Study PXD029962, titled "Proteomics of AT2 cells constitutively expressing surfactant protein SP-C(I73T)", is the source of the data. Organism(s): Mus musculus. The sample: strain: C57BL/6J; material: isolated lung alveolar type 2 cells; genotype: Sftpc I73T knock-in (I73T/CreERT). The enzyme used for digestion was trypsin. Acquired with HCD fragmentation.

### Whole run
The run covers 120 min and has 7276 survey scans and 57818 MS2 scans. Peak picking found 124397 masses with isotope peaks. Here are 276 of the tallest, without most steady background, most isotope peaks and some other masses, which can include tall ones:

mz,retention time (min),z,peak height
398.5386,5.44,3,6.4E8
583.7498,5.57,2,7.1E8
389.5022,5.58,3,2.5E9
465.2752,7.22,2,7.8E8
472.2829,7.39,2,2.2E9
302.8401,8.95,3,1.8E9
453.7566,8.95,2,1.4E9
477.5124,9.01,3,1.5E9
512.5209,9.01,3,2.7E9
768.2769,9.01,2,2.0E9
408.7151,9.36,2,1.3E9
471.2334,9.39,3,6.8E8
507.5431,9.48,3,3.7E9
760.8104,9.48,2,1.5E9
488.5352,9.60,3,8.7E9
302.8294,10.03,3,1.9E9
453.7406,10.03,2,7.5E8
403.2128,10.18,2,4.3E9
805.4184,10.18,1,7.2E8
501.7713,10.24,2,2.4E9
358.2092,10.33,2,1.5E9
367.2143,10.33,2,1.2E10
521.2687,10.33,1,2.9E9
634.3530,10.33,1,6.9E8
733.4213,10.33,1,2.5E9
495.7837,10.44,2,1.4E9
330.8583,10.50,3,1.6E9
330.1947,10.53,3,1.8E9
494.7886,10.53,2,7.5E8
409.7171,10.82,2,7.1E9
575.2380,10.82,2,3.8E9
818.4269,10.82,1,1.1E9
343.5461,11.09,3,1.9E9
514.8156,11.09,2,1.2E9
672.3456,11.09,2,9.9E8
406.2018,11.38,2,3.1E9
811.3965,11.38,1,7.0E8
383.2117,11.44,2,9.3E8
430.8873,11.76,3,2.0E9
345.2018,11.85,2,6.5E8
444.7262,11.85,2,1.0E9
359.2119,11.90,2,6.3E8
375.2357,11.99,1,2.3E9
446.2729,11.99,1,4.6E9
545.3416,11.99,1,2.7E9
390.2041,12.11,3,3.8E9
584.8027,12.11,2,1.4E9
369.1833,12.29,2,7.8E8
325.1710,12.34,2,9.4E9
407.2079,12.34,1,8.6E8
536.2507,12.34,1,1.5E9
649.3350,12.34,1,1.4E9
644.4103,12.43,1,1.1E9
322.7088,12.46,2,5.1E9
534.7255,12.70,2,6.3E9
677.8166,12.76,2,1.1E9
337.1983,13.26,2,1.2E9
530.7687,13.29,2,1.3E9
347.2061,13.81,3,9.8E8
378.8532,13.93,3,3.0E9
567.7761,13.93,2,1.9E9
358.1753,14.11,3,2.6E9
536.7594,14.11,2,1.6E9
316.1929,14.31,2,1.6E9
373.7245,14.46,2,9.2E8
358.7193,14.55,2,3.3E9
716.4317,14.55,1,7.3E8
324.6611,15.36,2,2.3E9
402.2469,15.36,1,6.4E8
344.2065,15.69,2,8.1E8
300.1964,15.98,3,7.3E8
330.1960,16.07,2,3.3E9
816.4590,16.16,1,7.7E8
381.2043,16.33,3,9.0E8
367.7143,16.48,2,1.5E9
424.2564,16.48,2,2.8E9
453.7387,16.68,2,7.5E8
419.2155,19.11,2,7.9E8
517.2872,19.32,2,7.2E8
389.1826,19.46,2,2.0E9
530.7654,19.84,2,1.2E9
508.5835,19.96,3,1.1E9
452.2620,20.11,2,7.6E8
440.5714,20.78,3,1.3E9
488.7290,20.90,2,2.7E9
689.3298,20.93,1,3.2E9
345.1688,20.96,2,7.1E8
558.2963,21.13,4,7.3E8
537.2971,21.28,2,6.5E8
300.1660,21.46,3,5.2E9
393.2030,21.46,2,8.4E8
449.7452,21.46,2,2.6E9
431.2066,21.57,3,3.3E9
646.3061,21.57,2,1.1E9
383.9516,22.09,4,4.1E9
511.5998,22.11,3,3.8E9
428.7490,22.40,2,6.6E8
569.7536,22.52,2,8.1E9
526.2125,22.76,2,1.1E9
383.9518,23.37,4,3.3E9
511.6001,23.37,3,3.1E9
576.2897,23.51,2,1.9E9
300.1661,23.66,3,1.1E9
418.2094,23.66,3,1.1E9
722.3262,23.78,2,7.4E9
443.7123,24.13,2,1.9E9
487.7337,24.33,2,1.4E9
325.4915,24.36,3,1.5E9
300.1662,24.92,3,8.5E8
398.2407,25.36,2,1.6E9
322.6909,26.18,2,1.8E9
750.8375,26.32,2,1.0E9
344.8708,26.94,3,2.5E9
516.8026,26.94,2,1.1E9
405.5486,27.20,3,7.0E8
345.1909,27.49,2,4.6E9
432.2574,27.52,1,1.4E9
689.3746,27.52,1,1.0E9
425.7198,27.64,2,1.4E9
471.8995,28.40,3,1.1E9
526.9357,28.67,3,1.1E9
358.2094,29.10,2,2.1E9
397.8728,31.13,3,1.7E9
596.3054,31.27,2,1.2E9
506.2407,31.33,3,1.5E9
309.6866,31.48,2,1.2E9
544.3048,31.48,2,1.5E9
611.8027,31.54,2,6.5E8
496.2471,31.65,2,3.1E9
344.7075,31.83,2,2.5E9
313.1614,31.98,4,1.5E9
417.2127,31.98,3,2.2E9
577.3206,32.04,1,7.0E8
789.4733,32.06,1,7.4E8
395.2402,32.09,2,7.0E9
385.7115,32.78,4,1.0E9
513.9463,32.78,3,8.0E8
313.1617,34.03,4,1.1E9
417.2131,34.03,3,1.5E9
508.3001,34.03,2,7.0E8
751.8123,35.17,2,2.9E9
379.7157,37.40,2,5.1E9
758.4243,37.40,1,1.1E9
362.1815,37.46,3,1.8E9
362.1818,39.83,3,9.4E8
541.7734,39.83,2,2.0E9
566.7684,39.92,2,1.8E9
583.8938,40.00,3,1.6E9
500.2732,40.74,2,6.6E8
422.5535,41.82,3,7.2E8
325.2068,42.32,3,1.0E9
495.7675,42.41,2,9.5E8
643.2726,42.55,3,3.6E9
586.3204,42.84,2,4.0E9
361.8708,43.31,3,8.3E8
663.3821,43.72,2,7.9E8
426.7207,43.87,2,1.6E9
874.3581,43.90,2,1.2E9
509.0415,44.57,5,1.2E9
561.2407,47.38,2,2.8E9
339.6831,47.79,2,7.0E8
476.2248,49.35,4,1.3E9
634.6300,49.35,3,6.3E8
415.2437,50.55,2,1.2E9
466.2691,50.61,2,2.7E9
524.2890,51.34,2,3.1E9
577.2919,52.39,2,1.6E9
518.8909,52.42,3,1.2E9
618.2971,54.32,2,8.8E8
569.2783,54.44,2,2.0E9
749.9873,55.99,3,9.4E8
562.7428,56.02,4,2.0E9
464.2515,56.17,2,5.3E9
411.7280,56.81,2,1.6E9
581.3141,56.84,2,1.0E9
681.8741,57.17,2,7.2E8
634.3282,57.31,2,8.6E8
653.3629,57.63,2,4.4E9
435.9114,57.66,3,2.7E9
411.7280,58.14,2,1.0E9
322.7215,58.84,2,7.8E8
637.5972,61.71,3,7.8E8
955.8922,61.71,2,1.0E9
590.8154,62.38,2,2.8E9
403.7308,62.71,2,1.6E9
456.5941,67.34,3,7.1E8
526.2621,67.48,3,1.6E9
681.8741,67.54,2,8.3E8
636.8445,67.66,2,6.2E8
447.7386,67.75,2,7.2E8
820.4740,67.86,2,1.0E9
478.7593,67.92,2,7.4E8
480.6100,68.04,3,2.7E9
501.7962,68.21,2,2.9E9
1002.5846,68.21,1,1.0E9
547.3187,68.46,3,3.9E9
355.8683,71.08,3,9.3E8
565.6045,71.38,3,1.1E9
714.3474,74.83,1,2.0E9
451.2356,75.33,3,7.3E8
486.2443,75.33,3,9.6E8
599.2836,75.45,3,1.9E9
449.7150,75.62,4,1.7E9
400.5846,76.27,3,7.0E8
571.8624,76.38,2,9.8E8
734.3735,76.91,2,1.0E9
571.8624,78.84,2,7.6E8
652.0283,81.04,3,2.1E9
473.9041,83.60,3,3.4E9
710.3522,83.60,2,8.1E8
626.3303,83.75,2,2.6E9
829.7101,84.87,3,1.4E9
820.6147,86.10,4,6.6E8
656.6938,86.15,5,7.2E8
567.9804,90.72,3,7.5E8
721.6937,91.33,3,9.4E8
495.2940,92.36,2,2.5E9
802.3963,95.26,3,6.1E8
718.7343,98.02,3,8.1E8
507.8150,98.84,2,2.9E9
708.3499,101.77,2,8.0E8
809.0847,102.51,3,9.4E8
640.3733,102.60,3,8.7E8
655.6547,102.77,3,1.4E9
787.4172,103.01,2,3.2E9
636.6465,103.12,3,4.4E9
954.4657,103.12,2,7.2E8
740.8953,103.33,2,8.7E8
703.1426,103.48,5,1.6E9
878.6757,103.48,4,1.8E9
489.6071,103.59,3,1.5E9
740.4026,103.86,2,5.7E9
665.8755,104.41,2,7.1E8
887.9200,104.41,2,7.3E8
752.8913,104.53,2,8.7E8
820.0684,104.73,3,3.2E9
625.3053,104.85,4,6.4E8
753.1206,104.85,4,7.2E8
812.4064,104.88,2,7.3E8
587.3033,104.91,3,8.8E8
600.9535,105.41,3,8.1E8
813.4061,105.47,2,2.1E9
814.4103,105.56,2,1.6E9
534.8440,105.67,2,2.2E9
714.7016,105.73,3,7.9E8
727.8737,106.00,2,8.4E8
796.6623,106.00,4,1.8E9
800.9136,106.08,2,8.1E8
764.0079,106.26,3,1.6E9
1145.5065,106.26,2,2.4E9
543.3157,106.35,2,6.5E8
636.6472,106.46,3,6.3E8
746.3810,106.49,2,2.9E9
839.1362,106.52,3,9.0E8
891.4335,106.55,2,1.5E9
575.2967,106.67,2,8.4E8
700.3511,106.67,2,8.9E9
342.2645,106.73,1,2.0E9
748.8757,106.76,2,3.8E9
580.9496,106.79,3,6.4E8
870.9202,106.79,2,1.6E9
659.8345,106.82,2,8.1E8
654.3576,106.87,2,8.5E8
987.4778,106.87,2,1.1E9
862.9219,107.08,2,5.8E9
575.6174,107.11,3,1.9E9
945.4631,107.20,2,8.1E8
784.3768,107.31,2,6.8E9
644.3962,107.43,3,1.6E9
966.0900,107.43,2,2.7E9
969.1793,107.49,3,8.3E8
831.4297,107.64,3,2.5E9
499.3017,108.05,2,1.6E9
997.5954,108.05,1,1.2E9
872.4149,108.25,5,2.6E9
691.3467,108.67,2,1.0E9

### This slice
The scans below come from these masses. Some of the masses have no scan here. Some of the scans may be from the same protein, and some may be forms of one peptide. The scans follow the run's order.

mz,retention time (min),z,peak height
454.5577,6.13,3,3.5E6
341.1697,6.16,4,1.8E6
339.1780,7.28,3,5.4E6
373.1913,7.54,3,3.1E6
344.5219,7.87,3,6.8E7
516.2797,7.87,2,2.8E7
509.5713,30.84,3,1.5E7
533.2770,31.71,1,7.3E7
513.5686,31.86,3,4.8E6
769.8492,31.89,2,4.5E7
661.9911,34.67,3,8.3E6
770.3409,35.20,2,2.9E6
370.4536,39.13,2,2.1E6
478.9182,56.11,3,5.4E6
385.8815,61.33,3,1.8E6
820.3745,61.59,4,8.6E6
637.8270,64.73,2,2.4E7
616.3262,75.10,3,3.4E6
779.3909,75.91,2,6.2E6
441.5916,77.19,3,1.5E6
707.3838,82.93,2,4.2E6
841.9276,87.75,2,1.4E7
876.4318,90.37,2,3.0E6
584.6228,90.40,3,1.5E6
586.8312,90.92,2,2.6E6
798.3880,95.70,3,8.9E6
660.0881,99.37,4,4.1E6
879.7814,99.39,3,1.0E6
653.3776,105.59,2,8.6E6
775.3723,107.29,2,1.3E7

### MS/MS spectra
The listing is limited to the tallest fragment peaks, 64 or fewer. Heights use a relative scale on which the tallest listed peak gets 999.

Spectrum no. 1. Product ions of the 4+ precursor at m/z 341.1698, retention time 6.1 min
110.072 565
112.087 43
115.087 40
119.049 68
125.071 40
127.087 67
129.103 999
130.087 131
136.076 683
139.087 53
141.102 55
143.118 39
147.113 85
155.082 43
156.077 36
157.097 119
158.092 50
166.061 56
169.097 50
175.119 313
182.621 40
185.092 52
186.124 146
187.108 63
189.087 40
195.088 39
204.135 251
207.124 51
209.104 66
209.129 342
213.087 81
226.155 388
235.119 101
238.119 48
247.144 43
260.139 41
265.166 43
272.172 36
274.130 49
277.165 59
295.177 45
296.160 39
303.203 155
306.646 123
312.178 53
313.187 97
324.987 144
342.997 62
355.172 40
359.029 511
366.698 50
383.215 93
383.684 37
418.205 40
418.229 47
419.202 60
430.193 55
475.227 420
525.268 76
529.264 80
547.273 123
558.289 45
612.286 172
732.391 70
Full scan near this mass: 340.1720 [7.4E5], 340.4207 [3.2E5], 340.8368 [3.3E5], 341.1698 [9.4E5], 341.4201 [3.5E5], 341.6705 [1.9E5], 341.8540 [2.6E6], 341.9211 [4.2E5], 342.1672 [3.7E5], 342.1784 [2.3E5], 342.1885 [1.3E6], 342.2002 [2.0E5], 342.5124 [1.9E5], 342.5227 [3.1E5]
Peak assignments:
175.119 y1
418.205 y3
475.227 y4
238.119 y4(2+)
612.286 y5
306.646 y5(2+)
355.172 y6(2+)
383.684 y7(2+)
419.202 y8(2+)
226.155 b2
313.187 b3
157.097 b3(2+)
525.268 b5
158.092 y1-NH3
209.129 b2-NH3
295.177 b3-H2O
296.160 b3-NH3
110.072 imm(H)
112.087 imm(R-NH3)
Candidate sequences:
1. KPSPDAGPHGQDR (prob. 0.99)
Protein: Reticulocalbin-3 (Rcn3, Q8BH97)

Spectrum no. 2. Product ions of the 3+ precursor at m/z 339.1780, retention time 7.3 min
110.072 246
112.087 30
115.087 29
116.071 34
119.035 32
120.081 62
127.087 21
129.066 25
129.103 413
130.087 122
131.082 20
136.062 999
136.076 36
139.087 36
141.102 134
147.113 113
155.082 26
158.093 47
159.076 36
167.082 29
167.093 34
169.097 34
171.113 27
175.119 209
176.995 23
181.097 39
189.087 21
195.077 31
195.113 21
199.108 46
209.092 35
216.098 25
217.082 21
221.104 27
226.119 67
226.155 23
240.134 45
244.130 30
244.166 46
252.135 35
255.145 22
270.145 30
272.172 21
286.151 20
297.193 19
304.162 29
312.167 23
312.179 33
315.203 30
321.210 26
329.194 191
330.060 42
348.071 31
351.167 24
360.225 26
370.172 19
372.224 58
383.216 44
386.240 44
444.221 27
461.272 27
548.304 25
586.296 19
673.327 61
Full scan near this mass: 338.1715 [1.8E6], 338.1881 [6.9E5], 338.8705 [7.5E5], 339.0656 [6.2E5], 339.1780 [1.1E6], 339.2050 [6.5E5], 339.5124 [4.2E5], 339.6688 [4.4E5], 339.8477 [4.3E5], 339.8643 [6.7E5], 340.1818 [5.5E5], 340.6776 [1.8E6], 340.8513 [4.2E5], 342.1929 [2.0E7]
Peak assignments:
175.119 y1
272.172 y2
329.194 y3
444.221 y4
586.296 y6
673.327 y7
158.093 y1-NH3
255.145 y2-NH3
312.167 y3-NH3
315.203 a3
112.087 imm(R-NH3)
Candidate sequences:
1. VDKSAADGPR (prob. 0.99)
Protein: Phenylalanine--tRNA ligase alpha subunit (Farsa, Q8C0C7)

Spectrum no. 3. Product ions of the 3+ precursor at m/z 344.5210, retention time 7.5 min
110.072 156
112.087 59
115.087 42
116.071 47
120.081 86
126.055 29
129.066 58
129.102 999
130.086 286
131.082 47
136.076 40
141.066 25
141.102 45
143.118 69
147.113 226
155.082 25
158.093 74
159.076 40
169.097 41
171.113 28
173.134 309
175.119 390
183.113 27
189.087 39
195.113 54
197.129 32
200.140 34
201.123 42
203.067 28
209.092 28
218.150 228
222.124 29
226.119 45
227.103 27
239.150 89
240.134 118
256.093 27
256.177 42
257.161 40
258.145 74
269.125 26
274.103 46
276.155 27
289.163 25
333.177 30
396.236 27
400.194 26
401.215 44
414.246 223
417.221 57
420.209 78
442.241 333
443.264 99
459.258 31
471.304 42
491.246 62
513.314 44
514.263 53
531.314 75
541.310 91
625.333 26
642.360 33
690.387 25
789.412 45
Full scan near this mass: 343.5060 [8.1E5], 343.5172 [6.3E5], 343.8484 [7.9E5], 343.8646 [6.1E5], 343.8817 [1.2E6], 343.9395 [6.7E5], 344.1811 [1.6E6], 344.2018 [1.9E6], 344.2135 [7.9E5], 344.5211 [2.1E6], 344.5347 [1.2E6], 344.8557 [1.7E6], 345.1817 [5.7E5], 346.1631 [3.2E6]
Peak assignments:
147.113 y1
218.150 y2
333.177 y3
420.209 y4
491.246 y5
256.177 b2
442.241 b4
541.310 b5
129.102 y1-H2O
130.086 y1-NH3
200.140 y2-H2O
201.123 y2-NH3
239.150 b2-NH3
120.081 b2-NH3(2+)
414.246 a4
513.314 a5
240.134 int(VAS-H2O)
256.093 int(ASD-H2O)
258.145 int(VAS)
274.103 int(ASD)
112.087 imm(R-NH3)
Candidate sequences:
1. VRGEVASDAK (prob. 0.99)
Protein: Galectin-1 (Lgals1, P16045)

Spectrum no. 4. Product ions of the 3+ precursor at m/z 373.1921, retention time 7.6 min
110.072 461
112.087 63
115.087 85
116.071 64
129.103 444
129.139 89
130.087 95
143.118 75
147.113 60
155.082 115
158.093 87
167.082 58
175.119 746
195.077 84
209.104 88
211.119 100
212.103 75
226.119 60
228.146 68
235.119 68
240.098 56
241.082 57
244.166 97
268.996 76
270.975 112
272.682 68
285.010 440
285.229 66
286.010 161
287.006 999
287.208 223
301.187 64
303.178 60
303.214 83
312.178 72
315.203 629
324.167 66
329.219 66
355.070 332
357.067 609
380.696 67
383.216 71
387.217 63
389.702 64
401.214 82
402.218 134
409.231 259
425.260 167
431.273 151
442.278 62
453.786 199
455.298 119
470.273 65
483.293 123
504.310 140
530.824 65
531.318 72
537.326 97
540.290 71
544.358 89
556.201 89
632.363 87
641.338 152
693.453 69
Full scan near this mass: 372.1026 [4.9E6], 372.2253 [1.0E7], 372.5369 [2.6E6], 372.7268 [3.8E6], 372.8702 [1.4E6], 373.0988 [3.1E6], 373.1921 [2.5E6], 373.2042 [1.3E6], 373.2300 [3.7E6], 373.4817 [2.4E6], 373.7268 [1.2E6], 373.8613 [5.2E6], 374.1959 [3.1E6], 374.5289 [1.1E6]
Peak assignments:
147.113 y1
303.214 y2
431.273 y3
544.358 y4
272.682 y4(2+)
387.217 y7(2+)
129.103 y1-H2O
130.087 y1-NH3
240.098 b2-H2O
241.082 b2-NH3
556.201 b6-H2O
112.087 imm(R-NH3)
Candidate sequences:
1. QESGGDLQRK (prob. 0.90)
Protein: Integrin alpha-3 (Itga3, Q62470)

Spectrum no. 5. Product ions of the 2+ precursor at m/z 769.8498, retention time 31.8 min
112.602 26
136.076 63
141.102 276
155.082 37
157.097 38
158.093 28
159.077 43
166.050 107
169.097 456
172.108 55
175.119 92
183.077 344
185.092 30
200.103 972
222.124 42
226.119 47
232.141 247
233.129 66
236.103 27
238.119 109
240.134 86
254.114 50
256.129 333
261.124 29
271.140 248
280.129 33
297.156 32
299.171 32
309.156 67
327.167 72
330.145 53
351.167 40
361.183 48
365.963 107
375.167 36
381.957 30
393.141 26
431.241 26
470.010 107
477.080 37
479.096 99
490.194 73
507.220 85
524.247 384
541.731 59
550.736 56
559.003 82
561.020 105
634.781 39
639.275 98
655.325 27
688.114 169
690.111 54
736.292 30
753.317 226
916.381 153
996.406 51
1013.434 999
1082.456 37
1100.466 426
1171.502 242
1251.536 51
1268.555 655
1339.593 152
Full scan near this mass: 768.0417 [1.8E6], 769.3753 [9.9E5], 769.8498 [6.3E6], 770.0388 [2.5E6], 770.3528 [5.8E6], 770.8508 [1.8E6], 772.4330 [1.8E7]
Peak assignments:
175.119 y1
232.141 y2
361.183 y3
524.247 y4
639.275 y5
753.317 y6
916.381 y7
1013.434 y8
507.220 y8(2+)
1100.466 y9
550.736 y9(2+)
1171.502 y10
1268.555 y11
634.781 y11(2+)
1339.593 y12
200.103 b2
271.140 b3
158.093 y1-NH3
736.292 y6-NH3
996.406 y8-NH3
1082.456 y9-H2O
541.731 y9-H2O(2+)
1251.536 y11-NH3
183.077 b2-NH3
254.114 b3-NH3
351.167 b4-NH3
172.108 a2
141.102 int(AP-CO)
157.097 int(SP-CO)
159.077 int(AS)
169.097 int(AP)
185.092 int(SP)
233.129 int(PY-CO)
238.119 int(PAS-H2O)
240.134 int(APA)
256.129 int(PAS)
261.124 int(PY)
297.156 int(QAP)
327.167 int(APAS)
375.167 int(PYN)
393.141 int(YND)
490.194 int(PYND)
136.076 imm(Y)
Candidate sequences:
1. AQAPASPYNDYEGR (prob. 0.99)
Protein: Retinoic acid-induced protein 3 (Gprc5a, Q8BHL4)

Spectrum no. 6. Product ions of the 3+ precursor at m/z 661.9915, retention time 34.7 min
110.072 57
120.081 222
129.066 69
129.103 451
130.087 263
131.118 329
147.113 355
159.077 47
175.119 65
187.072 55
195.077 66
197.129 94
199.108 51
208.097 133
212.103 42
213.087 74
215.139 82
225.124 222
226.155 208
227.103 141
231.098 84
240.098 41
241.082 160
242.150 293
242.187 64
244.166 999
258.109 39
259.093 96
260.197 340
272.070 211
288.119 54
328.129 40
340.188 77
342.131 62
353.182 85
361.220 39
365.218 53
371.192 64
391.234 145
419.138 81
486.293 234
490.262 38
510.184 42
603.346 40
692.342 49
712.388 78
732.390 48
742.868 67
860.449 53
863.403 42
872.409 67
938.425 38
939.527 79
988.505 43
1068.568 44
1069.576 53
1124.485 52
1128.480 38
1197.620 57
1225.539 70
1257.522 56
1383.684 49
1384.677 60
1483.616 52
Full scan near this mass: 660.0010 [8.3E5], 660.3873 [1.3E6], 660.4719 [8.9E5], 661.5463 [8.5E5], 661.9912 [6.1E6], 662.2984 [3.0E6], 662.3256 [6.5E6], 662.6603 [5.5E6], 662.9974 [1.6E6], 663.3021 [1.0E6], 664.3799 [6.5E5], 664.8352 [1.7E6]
Peak assignments:
147.113 y1
260.197 y2
486.293 y4
712.388 y6
939.527 y8
1068.568 y9
1197.620 y10
1383.684 y12
692.342 y12(2+)
742.868 y13(2+)
242.150 b2
371.192 b3
129.103 y1-H2O
130.087 y1-NH3
242.187 y2-H2O
863.403 y15-NH3(2+)
225.124 b2-NH3
353.182 b3-H2O
288.119 int(ETG)
340.188 int(PEL)
1069.576 y9 isotope
1384.677 y12 isotope
Candidate sequences:
1. LQEETGEEEARPEPELK (prob. 0.99)
Protein: Chloride intracellular channel protein 6 (Clic6, Q8BHB9)

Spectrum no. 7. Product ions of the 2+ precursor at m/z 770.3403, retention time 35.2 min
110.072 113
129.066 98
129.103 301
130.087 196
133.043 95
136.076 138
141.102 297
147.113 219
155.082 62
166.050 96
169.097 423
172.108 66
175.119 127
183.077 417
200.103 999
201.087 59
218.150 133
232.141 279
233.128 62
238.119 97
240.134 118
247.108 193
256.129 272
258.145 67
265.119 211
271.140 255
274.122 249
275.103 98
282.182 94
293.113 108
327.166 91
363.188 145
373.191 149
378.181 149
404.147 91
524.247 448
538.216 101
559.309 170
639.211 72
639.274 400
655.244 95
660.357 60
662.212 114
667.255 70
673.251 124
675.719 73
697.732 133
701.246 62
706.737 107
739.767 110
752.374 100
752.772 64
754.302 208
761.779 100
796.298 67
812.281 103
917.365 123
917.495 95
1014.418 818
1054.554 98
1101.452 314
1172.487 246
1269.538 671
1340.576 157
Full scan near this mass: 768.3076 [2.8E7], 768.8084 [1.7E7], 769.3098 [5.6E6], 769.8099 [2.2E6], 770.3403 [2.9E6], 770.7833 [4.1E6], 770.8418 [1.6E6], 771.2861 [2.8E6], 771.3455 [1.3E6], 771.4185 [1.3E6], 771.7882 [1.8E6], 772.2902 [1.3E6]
Compared with scan 5, this peptide measures about 0.98 Da heavier. The peaks in common include that scan's b2, b3, y1, y2, y4 and y5. Shifted by that mass: that scan's y6 to 754.302, y7 to 917.365, y8 to 1014.418, y9 to 1101.452, y10 to 1172.487.
Peak assignments:
175.119 y1
232.141 y2
524.247 y4
639.274 y5
754.302 y6
917.365 y7
1014.418 y8
1101.452 y9
1172.487 y10
1269.538 y11
1340.576 y12
200.103 b2
271.140 b3
183.077 b2-NH3
172.108 a2
141.102 int(AP-CO)
169.097 int(AP)
238.119 int(PAS-H2O)
240.134 int(APA)
256.129 int(PAS)
265.119 int(YE-CO)
275.103 int(YE-H2O)
293.113 int(YE)
327.166 int(APAS)
136.076 imm(Y)
Candidate sequences:
1. AQAPASPYN(deam)DYEGR (prob. 0.99)
Protein: Retinoic acid-induced protein 3 (Gprc5a, Q8BHL4)

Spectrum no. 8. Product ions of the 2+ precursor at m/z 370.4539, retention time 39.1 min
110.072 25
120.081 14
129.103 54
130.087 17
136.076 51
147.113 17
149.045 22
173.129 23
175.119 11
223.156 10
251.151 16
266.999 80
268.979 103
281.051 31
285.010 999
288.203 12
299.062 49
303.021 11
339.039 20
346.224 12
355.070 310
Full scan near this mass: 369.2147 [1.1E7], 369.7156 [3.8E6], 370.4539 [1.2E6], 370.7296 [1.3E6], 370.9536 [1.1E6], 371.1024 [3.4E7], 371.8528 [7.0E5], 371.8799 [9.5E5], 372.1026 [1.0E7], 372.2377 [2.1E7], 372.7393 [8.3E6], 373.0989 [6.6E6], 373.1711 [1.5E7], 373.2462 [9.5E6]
Peak assignments: no assignments
Candidate sequences: none found

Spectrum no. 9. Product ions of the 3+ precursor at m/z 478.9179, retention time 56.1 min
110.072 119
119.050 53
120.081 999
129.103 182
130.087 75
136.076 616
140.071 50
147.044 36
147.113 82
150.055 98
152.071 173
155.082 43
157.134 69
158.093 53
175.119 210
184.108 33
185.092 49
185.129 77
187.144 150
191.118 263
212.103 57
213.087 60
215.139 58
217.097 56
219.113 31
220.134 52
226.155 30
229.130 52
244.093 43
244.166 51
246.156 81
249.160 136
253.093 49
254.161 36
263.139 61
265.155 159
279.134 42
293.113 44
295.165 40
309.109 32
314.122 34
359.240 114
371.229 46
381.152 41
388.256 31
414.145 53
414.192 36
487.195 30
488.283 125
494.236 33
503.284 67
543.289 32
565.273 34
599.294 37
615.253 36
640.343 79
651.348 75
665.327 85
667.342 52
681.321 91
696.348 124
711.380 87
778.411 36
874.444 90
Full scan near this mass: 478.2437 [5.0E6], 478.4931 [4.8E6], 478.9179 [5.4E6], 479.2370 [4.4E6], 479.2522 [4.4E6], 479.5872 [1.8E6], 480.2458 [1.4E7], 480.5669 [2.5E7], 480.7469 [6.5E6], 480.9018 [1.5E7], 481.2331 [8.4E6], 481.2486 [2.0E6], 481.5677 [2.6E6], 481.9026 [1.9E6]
Peak assignments:
147.113 y1
388.256 y3
503.284 y4
640.343 y5
711.380 y6
874.444 y7
219.113 b2
129.103 y1-H2O
130.087 y1-NH3
371.229 y3-NH3
543.289 b5-H2O
191.118 a2
187.144 int(TL-CO)
215.139 int(TL)
244.093 int(DQ)
253.093 int(HD)
381.152 int(HDQ)
487.195 int(YAHD)
494.236 int(HDQL)
110.072 imm(H)
120.081 imm(F)
136.076 imm(Y)
Candidate sequences:
1. AFQTLYAHDQLK (prob. 0.99)
Protein: Type II inositol 1,4,5-trisphosphate 5-phosphatase (Inpp5b, Q8K337)

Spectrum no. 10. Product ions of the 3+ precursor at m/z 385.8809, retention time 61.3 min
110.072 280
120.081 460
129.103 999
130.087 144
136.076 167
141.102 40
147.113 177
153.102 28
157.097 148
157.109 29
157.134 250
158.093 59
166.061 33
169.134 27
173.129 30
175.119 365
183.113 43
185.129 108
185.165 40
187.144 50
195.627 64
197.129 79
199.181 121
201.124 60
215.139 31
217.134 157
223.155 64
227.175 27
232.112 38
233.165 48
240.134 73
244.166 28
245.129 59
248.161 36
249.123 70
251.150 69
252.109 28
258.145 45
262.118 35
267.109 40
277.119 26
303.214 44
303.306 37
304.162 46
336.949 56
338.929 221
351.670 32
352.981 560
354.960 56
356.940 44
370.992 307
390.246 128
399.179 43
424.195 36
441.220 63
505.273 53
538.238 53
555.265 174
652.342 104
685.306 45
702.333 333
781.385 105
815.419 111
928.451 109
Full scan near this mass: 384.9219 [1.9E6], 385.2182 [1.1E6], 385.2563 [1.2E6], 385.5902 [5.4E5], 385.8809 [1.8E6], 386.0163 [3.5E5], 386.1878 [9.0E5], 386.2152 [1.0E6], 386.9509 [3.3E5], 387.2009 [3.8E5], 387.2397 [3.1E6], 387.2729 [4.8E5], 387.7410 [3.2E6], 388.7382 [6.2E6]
Peak assignments:
175.119 y1
304.162 y2
441.220 y3
555.265 y4
702.333 y5
351.670 y5(2+)
815.419 y6
157.097 b2
157.109 y1-H2O
158.093 y1-NH3
424.195 y3-NH3
538.238 y4-NH3
685.306 y5-NH3
129.103 a2
157.134 int(AL-CO)
185.129 int(AL)
199.181 int(LI-CO)
227.175 int(LI)
252.109 int(NH)
262.118 int(FN)
267.109 int(HE)
399.179 int(FNH)
110.072 imm(H)
120.081 imm(F)
Candidate sequences:
1. GVALIFNHER (prob. 0.99)
Protein: Caspase-6 (Casp6, O08738)

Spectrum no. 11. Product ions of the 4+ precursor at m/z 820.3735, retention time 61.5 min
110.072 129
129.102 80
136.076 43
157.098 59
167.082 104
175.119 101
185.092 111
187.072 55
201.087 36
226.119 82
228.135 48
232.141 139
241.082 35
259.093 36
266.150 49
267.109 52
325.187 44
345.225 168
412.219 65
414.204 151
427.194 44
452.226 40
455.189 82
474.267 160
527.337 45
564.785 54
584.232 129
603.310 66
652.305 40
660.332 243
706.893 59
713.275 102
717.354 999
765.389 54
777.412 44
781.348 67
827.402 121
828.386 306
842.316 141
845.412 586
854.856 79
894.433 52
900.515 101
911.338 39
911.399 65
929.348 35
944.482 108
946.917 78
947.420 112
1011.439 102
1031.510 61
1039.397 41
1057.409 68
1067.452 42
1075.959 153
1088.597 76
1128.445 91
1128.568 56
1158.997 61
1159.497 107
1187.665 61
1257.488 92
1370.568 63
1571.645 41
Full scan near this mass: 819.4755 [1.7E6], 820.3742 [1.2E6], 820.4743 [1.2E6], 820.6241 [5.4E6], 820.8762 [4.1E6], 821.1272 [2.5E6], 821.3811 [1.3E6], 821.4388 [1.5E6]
Peak assignments:
175.119 y1
232.141 y2
345.225 y3
474.267 y4
603.310 y5
660.332 y6
717.354 y7
845.412 y8
944.482 y9
1031.510 y10
1128.568 y11
564.785 y11(2+)
455.189 b4
584.232 b5
713.275 b6
842.316 b7
929.348 b8
1057.409 b9
1128.445 b10
1257.488 b11
1370.568 b12
1571.645 b14
854.856 b15(2+)
911.399 b16(2+)
946.917 b17(2+)
1011.439 b18(2+)
1075.959 b19(2+)
827.402 y8-H2O
828.386 y8-NH3
414.204 y8-H2O(2+)
911.338 b8-H2O
1039.397 b9-H2O
1067.452 b19-NH3(2+)
1158.997 b21-H2O(2+)
1159.497 b21-NH3(2+)
427.194 a4
157.098 int(PS-CO)
167.082 int(PS-H2O)
185.092 int(PS)
187.072 int(GE)
201.087 int(AE)
228.135 int(VQ)
241.082 int(EE-H2O)
259.093 int(EE)
267.109 int(EH)
412.219 int(PSVQ)
452.226 int(LSNH)
110.072 imm(H)
947.420 b17(2+) isotope
Candidate sequences:
1. STEHEEESQAELSNHLAEEPSVQGGEELGR (prob. 0.99)
Protein: Chloride intracellular channel protein 6 (Clic6, Q8BHB9)

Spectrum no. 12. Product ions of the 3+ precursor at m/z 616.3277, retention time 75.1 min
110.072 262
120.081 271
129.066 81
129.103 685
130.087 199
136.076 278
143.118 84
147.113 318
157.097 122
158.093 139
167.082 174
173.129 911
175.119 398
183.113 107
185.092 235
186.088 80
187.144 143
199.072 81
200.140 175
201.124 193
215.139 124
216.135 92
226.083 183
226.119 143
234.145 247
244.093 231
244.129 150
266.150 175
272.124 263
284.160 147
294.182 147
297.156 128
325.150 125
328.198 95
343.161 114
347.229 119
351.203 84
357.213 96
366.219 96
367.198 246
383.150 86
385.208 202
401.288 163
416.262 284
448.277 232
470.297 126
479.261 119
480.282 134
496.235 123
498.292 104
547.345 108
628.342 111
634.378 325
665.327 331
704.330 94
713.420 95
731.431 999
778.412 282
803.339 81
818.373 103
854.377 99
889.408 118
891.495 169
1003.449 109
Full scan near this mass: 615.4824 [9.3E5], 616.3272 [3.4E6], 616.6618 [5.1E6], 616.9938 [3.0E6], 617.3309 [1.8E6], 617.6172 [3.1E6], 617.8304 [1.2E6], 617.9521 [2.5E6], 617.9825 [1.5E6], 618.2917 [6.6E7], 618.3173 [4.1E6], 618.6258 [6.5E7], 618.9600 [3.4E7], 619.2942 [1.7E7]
Peak assignments:
147.113 y1
234.145 y2
347.229 y3
448.277 y4
547.345 y5
634.378 y6
731.431 y7
366.219 y7(2+)
201.124 b2
704.330 b6
818.373 b7
889.408 b8
1003.449 b9
129.103 y1-H2O
130.087 y1-NH3
216.135 y2-H2O
713.420 y7-H2O
357.213 y7-H2O(2+)
183.113 b2-H2O
173.129 a2
266.150 int(PSV-H2O)
284.160 int(PSV)
385.208 int(PSVT)
498.292 int(PSVTL)
Candidate sequences:
1. SLDKMENANIPSVTLSK (prob. 0.99)
Protein: Type II inositol 1,4,5-trisphosphate 5-phosphatase (Inpp5b, Q8K337)

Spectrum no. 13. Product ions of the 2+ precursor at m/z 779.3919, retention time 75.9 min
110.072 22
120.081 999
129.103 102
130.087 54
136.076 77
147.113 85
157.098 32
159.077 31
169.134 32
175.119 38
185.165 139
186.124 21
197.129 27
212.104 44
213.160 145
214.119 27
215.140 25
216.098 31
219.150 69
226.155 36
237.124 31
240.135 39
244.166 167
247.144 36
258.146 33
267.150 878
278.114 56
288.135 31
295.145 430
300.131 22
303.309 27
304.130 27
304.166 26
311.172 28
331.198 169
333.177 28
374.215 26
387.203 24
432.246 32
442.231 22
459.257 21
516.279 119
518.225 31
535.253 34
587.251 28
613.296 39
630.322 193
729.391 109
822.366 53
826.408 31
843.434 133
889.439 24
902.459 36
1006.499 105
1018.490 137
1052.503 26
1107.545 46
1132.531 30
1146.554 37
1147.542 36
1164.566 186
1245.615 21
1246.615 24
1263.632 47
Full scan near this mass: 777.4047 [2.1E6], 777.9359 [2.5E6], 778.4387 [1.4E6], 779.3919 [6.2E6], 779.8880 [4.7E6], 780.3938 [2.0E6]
Peak assignments:
147.113 y1
244.166 y2
331.198 y3
459.257 y4
516.279 y5
630.322 y6
729.391 y7
843.434 y8
1006.499 y9
1107.545 y10
1164.566 y11
1263.632 y12
295.145 b2
129.103 y1-H2O
130.087 y1-NH3
226.155 y2-H2O
442.231 y4-NH3
613.296 y6-NH3
826.408 y8-NH3
1146.554 y11-H2O
1147.542 y11-NH3
1245.615 y12-H2O
1246.615 y12-NH3
267.150 a2
157.098 int(VG)
159.077 int(GT)
186.124 int(NV-CO)
214.119 int(NV)
216.098 int(QS)
219.150 int(FV-CO)
240.135 int(VGT-H2O)
247.144 int(FV)
258.146 int(VGT)
278.114 int(YN)
300.131 int(NGQ)
304.166 int(FVG)
120.081 imm(F)
136.076 imm(Y)
Candidate sequences:
1. FFVGTYNVNGQSPK (prob. 0.99)
Protein: Type II inositol 1,4,5-trisphosphate 5-phosphatase (Inpp5b, Q8K337)

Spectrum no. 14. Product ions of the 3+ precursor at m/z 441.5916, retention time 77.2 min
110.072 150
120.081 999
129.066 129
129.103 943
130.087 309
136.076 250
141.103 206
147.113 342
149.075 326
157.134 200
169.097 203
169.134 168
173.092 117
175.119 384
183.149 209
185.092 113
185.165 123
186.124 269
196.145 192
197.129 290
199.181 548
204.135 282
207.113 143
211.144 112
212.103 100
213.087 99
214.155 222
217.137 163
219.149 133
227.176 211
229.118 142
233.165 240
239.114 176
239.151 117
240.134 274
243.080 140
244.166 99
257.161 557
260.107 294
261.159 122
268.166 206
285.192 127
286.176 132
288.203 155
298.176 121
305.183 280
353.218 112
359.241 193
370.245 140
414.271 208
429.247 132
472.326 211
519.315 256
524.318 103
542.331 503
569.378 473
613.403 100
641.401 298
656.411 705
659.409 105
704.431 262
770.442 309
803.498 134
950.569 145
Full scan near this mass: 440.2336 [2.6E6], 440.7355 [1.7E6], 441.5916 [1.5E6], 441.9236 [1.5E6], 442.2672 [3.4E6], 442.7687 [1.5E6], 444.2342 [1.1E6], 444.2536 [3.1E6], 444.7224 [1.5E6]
Peak assignments:
147.113 y1
204.135 y2
305.183 y3
519.315 y5
704.431 y6
803.498 y7
950.569 y8
260.107 b2
129.103 y1-H2O
130.087 y1-NH3
186.124 y2-H2O
243.080 b2-NH3
120.081 imm(F)
Candidate sequences:
1. MQIFVK(cam)TLTGK (prob. 0.90)
Protein: Ubiquitin-ribosomal protein eS31 fusion protein (Rps27a, P62983) (or a close relative)

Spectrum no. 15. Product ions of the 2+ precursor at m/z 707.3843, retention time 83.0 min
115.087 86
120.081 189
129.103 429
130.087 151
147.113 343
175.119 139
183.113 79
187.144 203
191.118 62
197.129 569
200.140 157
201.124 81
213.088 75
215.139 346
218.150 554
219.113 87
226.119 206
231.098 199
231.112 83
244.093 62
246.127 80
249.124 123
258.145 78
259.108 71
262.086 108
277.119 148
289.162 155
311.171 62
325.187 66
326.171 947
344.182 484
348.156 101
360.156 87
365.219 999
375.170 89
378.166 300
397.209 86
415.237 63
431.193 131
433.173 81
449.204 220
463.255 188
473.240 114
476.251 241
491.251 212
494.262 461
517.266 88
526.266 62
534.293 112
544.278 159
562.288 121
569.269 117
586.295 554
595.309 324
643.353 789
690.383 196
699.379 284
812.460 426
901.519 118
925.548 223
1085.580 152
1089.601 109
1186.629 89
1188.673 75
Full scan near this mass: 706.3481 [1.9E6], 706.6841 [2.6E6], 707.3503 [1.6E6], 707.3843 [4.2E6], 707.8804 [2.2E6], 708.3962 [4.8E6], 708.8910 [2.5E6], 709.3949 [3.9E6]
Peak assignments:
175.119 y1
289.162 y2
586.295 y5
699.379 y6
812.460 y7
925.548 y8
1085.580 y9
1186.629 y10
643.353 y11(2+)
569.269 y5-NH3
534.293 y9-H2O(2+)
311.171 b4-H2O
200.140 a3
258.145 int(GVT)
375.170 int(TC(cam)I)
Candidate sequences:
1. AGVTC(cam)IILPAENR (prob. 0.99)
Protein: Lon protease homolog, mitochondrial (Lonp1, Q8CGK3)

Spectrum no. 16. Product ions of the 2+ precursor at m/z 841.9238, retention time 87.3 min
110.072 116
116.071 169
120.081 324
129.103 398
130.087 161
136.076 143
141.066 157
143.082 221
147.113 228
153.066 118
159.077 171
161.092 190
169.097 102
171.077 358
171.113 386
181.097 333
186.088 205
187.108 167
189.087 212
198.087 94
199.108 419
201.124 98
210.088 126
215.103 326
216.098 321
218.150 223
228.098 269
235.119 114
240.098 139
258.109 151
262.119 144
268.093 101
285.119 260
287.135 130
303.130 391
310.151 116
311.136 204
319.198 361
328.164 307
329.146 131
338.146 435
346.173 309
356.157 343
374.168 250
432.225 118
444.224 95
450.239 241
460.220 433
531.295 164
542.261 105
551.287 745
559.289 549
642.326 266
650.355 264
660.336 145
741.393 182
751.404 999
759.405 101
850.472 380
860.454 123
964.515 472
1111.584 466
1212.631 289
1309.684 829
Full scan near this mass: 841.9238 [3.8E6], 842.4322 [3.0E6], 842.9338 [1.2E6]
Peak assignments:
147.113 y1
218.150 y2
319.198 y3
450.239 y4
551.287 y5
650.355 y6
751.404 y7
850.472 y8
964.515 y9
1111.584 y10
1212.631 y11
1309.684 y12
189.087 b2
303.130 b4
374.168 b5
129.103 y1-H2O
130.087 y1-NH3
201.124 y2-NH3
432.225 y4-H2O
171.077 b2-H2O
228.098 b3-H2O
285.119 b4-H2O
356.157 b5-H2O
161.092 a2
346.173 a5
141.066 int(TG-H2O)
159.077 int(TG)
169.097 int(AP)
171.113 int(PT-CO)
181.097 int(PT-H2O)
186.088 int(GGA)
198.087 int(TGG-H2O)
199.108 int(PT)
216.098 int(TGG)
262.119 int(FN)
287.135 int(TGGA)
460.220 int(PTFN)
559.289 int(PTFNV)
660.336 int(PTFNVT)
120.081 imm(F)
Candidate sequences:
1. STGGAPTFNVTVTMTAK (prob. 0.99)
Protein: Profilin-1 (Pfn1, P62962)

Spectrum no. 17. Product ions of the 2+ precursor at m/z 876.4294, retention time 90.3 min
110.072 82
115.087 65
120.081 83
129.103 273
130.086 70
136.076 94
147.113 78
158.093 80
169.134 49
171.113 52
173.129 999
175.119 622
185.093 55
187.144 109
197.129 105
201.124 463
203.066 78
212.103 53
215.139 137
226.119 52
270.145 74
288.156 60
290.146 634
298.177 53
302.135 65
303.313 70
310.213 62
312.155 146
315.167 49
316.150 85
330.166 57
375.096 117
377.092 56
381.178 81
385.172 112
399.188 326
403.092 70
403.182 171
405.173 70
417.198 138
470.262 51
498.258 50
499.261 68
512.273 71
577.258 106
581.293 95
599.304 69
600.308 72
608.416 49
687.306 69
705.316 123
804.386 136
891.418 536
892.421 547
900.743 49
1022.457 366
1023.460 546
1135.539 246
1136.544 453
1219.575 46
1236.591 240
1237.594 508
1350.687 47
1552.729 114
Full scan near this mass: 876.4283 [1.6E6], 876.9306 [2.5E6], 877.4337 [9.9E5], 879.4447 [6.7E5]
Peak assignments:
175.119 y1
290.146 y2
405.173 y3
577.258 y5
705.316 y6
804.386 y7
891.418 y8
1022.457 y9
1135.539 y10
1236.591 y11
201.124 b2
288.156 b3
403.182 b4
158.093 y1-NH3
687.306 y6-H2O
1219.575 y11-NH3
270.145 b3-H2O
385.172 b4-H2O
498.258 b5-H2O
599.304 b6-H2O
173.129 a2
187.144 int(LT-CO)
197.129 int(LT-H2O)
203.066 int(SD)
215.139 int(LT)
302.135 int(VSD)
312.155 int(DLT-H2O)
315.167 int(SVQ)
316.150 int(SDL)
330.166 int(DLT)
417.198 int(SDLT)
892.421 y8 isotope
Candidate sequences:
1. TVSDLTLMSVQTADDR (prob. 0.99)
Protein: Type II inositol 1,4,5-trisphosphate 5-phosphatase (Inpp5b, Q8K337)

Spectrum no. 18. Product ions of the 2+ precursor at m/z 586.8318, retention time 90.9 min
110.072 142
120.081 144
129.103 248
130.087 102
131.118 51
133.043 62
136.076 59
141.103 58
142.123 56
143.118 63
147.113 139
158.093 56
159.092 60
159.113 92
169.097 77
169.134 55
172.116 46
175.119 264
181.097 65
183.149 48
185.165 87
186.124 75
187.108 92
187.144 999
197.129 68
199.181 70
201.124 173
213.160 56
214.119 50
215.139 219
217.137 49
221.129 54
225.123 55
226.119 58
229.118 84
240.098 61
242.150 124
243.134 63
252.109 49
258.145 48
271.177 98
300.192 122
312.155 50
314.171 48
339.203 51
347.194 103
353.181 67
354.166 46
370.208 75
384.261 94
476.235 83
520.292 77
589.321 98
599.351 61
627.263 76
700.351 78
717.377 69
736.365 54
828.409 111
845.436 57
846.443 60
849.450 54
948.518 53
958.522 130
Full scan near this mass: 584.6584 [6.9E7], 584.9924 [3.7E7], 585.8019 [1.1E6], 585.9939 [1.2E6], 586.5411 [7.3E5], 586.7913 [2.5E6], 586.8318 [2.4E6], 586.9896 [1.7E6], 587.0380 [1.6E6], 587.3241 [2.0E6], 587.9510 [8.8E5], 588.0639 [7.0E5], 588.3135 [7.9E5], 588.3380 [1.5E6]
Peak assignments:
147.113 y1
347.194 y3
476.235 y4
589.321 y5
717.377 y6
845.436 y7
958.522 y8
215.139 b2
129.103 y1-H2O
130.087 y1-NH3
258.145 y2-H2O
700.351 y6-NH3
828.409 y7-NH3
197.129 b2-H2O
187.144 a2
314.171 int(LEA)
370.208 int(LQQ)
846.443 y7 isotope
Candidate sequences:
1. TILQQLEAEK (prob. 0.99)
Protein: Thioredoxin domain-containing protein 6 (Nme9, A0A1L1SUL6)

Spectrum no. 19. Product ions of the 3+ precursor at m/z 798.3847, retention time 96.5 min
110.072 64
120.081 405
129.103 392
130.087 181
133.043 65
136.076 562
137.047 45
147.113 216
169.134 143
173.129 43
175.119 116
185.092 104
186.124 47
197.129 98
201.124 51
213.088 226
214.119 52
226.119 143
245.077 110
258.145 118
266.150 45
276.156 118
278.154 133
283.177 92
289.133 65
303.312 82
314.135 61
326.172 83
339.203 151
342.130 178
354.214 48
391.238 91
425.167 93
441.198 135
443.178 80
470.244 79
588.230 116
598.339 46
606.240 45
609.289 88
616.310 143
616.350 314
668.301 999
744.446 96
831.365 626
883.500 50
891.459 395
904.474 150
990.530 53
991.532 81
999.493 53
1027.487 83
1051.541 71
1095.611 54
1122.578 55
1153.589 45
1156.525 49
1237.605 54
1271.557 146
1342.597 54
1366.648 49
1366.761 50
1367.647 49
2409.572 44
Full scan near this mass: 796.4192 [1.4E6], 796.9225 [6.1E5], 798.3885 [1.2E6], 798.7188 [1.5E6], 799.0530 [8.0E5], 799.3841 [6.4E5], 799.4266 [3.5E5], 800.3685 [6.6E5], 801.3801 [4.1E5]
Peak assignments:
147.113 y1
278.154 y2
391.238 y3
616.350 y5
744.446 y6
904.474 y7
1051.541 y8
1122.578 y9
1237.605 y10
1366.648 y11
668.301 b6
831.365 b7
1027.487 b9
1156.525 b10
1271.557 b11
1342.597 b12
129.103 y1-H2O
130.087 y1-NH3
999.493 a9
169.134 int(PV-CO)
185.092 int(SP)
197.129 int(PV)
226.119 int(PQ)
245.077 int(ED)
289.133 int(C(cam)K)
314.135 int(PTD)
326.172 int(PVE)
339.203 int(PQL)
354.214 int(KPQ)
441.198 int(PVED)
470.244 int(PQLM)
120.081 imm(F)
133.043 imm(C(cam))
136.076 imm(Y)
1367.647 y11 isotope
Candidate sequences:
1. (pyro)-QRSPTDYPVEDAFC(cam)KPQLMK (prob. 0.99)
Protein: Retinoic acid-induced protein 3 (Gprc5a, Q8BHL4)

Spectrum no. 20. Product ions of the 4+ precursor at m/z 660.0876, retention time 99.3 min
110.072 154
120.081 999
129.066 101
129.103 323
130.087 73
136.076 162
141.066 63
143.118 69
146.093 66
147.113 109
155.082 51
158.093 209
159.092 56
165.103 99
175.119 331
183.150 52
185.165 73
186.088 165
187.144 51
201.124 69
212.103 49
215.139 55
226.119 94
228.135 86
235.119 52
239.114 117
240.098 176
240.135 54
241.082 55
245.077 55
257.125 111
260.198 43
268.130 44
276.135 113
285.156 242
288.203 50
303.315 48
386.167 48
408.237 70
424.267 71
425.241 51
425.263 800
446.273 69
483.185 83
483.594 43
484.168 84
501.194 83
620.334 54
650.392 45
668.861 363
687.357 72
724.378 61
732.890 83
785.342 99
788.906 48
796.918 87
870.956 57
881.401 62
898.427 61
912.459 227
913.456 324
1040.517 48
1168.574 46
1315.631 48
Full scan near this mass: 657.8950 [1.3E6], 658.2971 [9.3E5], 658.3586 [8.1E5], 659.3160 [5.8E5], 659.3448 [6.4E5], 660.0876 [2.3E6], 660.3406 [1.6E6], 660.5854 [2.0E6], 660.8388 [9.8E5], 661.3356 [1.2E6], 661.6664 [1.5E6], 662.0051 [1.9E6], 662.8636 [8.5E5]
Peak assignments:
175.119 y1
288.203 y2
425.263 y3
687.357 y5
913.456 y7
620.334 y10(2+)
668.861 y11(2+)
732.890 y12(2+)
796.918 y13(2+)
186.088 b2
285.156 b3
785.342 b7
898.427 b8
408.237 y3-NH3
724.378 y12-NH3(2+)
1168.574 y19-NH3(2+)
268.130 b3-NH3
881.401 b8-NH3
1040.517 b18-H2O(2+)
158.093 a2
155.082 int(PG)
226.119 int(QP)
228.135 int(VQ)
245.077 int(ED)
257.125 int(QQ)
276.135 int(FQ)
386.167 int(QQE)
424.267 int(PGLR)
501.194 int(QQED)
110.072 imm(H)
120.081 imm(F)
Candidate sequences:
1. NAVQQEDLFQQPGLRPEFDHIR (prob. 0.99)
Protein: Type II inositol 1,4,5-trisphosphate 5-phosphatase (Inpp5b, Q8K337)

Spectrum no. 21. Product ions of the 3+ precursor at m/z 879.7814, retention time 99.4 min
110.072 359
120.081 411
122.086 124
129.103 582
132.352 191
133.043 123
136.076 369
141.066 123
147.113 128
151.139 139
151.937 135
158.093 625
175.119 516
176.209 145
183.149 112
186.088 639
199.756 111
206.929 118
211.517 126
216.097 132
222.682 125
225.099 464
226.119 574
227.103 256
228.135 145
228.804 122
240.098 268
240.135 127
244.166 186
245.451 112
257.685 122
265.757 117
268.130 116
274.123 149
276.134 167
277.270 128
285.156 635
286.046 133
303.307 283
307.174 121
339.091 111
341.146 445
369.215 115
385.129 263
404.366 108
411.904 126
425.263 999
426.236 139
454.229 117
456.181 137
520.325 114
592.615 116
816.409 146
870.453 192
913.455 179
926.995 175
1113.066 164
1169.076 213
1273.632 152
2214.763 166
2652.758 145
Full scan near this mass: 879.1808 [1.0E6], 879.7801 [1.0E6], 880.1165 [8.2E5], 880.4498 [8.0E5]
Same neutral mass as scan 20, at another charge and at about the same time. Recurring here: scan 20's b2, b3, y1, y3 and y7.
Peak assignments:
175.119 y1
425.263 y3
816.409 y6
913.455 y7
870.453 y14(2+)
926.995 y15(2+)
1113.066 y18(2+)
186.088 b2
285.156 b3
268.130 b3-NH3
158.093 a2
110.072 imm(H)
120.081 imm(F)
Candidate sequences:
1. NAVQQEDLFQQPGLRPEFDHIR (prob. 0.90)
Protein: Type II inositol 1,4,5-trisphosphate 5-phosphatase (Inpp5b, Q8K337)

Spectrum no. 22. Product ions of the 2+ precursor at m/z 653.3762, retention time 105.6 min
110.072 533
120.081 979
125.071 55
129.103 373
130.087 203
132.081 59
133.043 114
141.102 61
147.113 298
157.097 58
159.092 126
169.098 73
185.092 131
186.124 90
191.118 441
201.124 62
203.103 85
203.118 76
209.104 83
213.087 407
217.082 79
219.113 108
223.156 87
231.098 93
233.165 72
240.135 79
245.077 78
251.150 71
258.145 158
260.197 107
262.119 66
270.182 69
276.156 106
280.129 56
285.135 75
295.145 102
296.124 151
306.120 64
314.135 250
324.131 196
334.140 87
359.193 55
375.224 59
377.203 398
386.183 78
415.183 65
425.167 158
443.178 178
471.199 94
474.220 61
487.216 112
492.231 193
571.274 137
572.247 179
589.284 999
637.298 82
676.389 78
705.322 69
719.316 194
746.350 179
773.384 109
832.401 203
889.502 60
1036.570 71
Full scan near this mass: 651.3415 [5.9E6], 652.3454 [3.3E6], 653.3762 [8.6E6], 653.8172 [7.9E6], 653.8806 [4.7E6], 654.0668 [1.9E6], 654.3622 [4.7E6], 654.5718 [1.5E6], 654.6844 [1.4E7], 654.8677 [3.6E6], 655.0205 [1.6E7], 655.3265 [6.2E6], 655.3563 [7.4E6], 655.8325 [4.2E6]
Peak assignments:
147.113 y1
260.197 y2
375.224 y3
676.389 y6
889.502 y8
1036.570 y9
157.097 b2
270.182 b3
130.087 y1-NH3
129.103 a2
120.081 imm(F)
Candidate sequences:
1. GVIFNVTTVDLK (prob. 0.99)
Protein: Chloride intracellular channel protein 6 (Clic6, Q8BHB9)

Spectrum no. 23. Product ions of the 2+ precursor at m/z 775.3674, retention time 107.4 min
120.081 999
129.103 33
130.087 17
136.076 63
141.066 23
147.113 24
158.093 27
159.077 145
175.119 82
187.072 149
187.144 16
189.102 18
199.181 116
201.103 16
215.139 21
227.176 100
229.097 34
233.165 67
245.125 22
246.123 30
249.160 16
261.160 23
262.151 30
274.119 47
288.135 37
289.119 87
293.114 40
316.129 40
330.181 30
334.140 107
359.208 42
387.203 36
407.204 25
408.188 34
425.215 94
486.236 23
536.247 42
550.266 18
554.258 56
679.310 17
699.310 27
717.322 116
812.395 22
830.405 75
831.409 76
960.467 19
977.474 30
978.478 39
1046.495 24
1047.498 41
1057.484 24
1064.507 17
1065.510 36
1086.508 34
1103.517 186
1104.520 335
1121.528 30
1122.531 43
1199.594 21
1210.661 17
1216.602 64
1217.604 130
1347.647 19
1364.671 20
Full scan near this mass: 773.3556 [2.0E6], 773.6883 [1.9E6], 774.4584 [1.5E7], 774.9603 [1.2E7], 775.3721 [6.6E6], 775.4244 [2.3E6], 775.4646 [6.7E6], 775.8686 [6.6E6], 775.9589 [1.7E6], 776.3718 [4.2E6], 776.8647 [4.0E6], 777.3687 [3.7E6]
Peak assignments: no assignments
Candidate sequences: no reliable match

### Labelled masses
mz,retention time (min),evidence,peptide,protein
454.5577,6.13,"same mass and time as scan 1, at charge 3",KPSPDAGPHGQDR,Rcn3
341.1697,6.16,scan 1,KPSPDAGPHGQDR,Rcn3
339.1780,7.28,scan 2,VDKSAADGPR,Farsa
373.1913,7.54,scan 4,QESGGDLQRK,Itga3
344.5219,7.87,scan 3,VRGEVASDAK,Lgals1
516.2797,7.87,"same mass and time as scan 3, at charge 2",VRGEVASDAK,Lgals1
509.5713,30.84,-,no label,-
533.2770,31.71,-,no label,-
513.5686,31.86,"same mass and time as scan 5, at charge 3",AQAPASPYNDYEGR,Gprc5a
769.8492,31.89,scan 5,AQAPASPYNDYEGR,Gprc5a
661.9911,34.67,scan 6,LQEETGEEEARPEPELK,Clic6
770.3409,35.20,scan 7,AQAPASPYN(deam)DYEGR,Gprc5a
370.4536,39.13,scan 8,no label,-
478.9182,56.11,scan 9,AFQTLYAHDQLK,Inpp5b
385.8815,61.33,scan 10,GVALIFNHER,Casp6
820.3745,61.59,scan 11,STEHEEESQAELSNHLAEEPSVQGGEELGR,Clic6
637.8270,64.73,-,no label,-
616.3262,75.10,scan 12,SLDKMENANIPSVTLSK,Inpp5b
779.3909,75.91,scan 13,FFVGTYNVNGQSPK,Inpp5b
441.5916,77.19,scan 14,MQIFVK(cam)TLTGK,Rps27a (or a close relative)
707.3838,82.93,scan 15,AGVTC(cam)IILPAENR,Lonp1
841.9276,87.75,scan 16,STGGAPTFNVTVTMTAK,Pfn1
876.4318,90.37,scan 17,TVSDLTLMSVQTADDR,Inpp5b
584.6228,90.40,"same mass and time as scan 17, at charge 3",TVSDLTLMSVQTADDR,Inpp5b
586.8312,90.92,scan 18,TILQQLEAEK,Nme9
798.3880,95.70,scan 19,(pyro)-QRSPTDYPVEDAFC(cam)KPQLMK,Gprc5a
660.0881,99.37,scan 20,NAVQQEDLFQQPGLRPEFDHIR,Inpp5b
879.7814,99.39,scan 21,NAVQQEDLFQQPGLRPEFDHIR,Inpp5b
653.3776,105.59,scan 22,GVIFNVTTVDLK,Clic6
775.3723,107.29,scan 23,no label,-

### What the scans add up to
- Scans 5, 7 and 19: 2 peptides of Retinoic acid-induced protein 3 (Gprc5a, Q8BHL4). These scans cover residues 273-292 and 339-352 of its 356 residues.
- Scans 6, 11 and 22: 3 peptides of Chloride intracellular channel protein 6 (Clic6, Q8BHB9). These scans cover residues 273-289, 312-341 and 393-404 of its 596 residues.
- Scans 9, 12, 13, 17, 20 and 21: 5 peptides of Type II inositol 1,4,5-trisphosphate 5-phosphatase (Inpp5b, Q8K337). These scans cover residues 347-360, 548-559, 658-674, 805-820 and 843-864 of its 993 residues.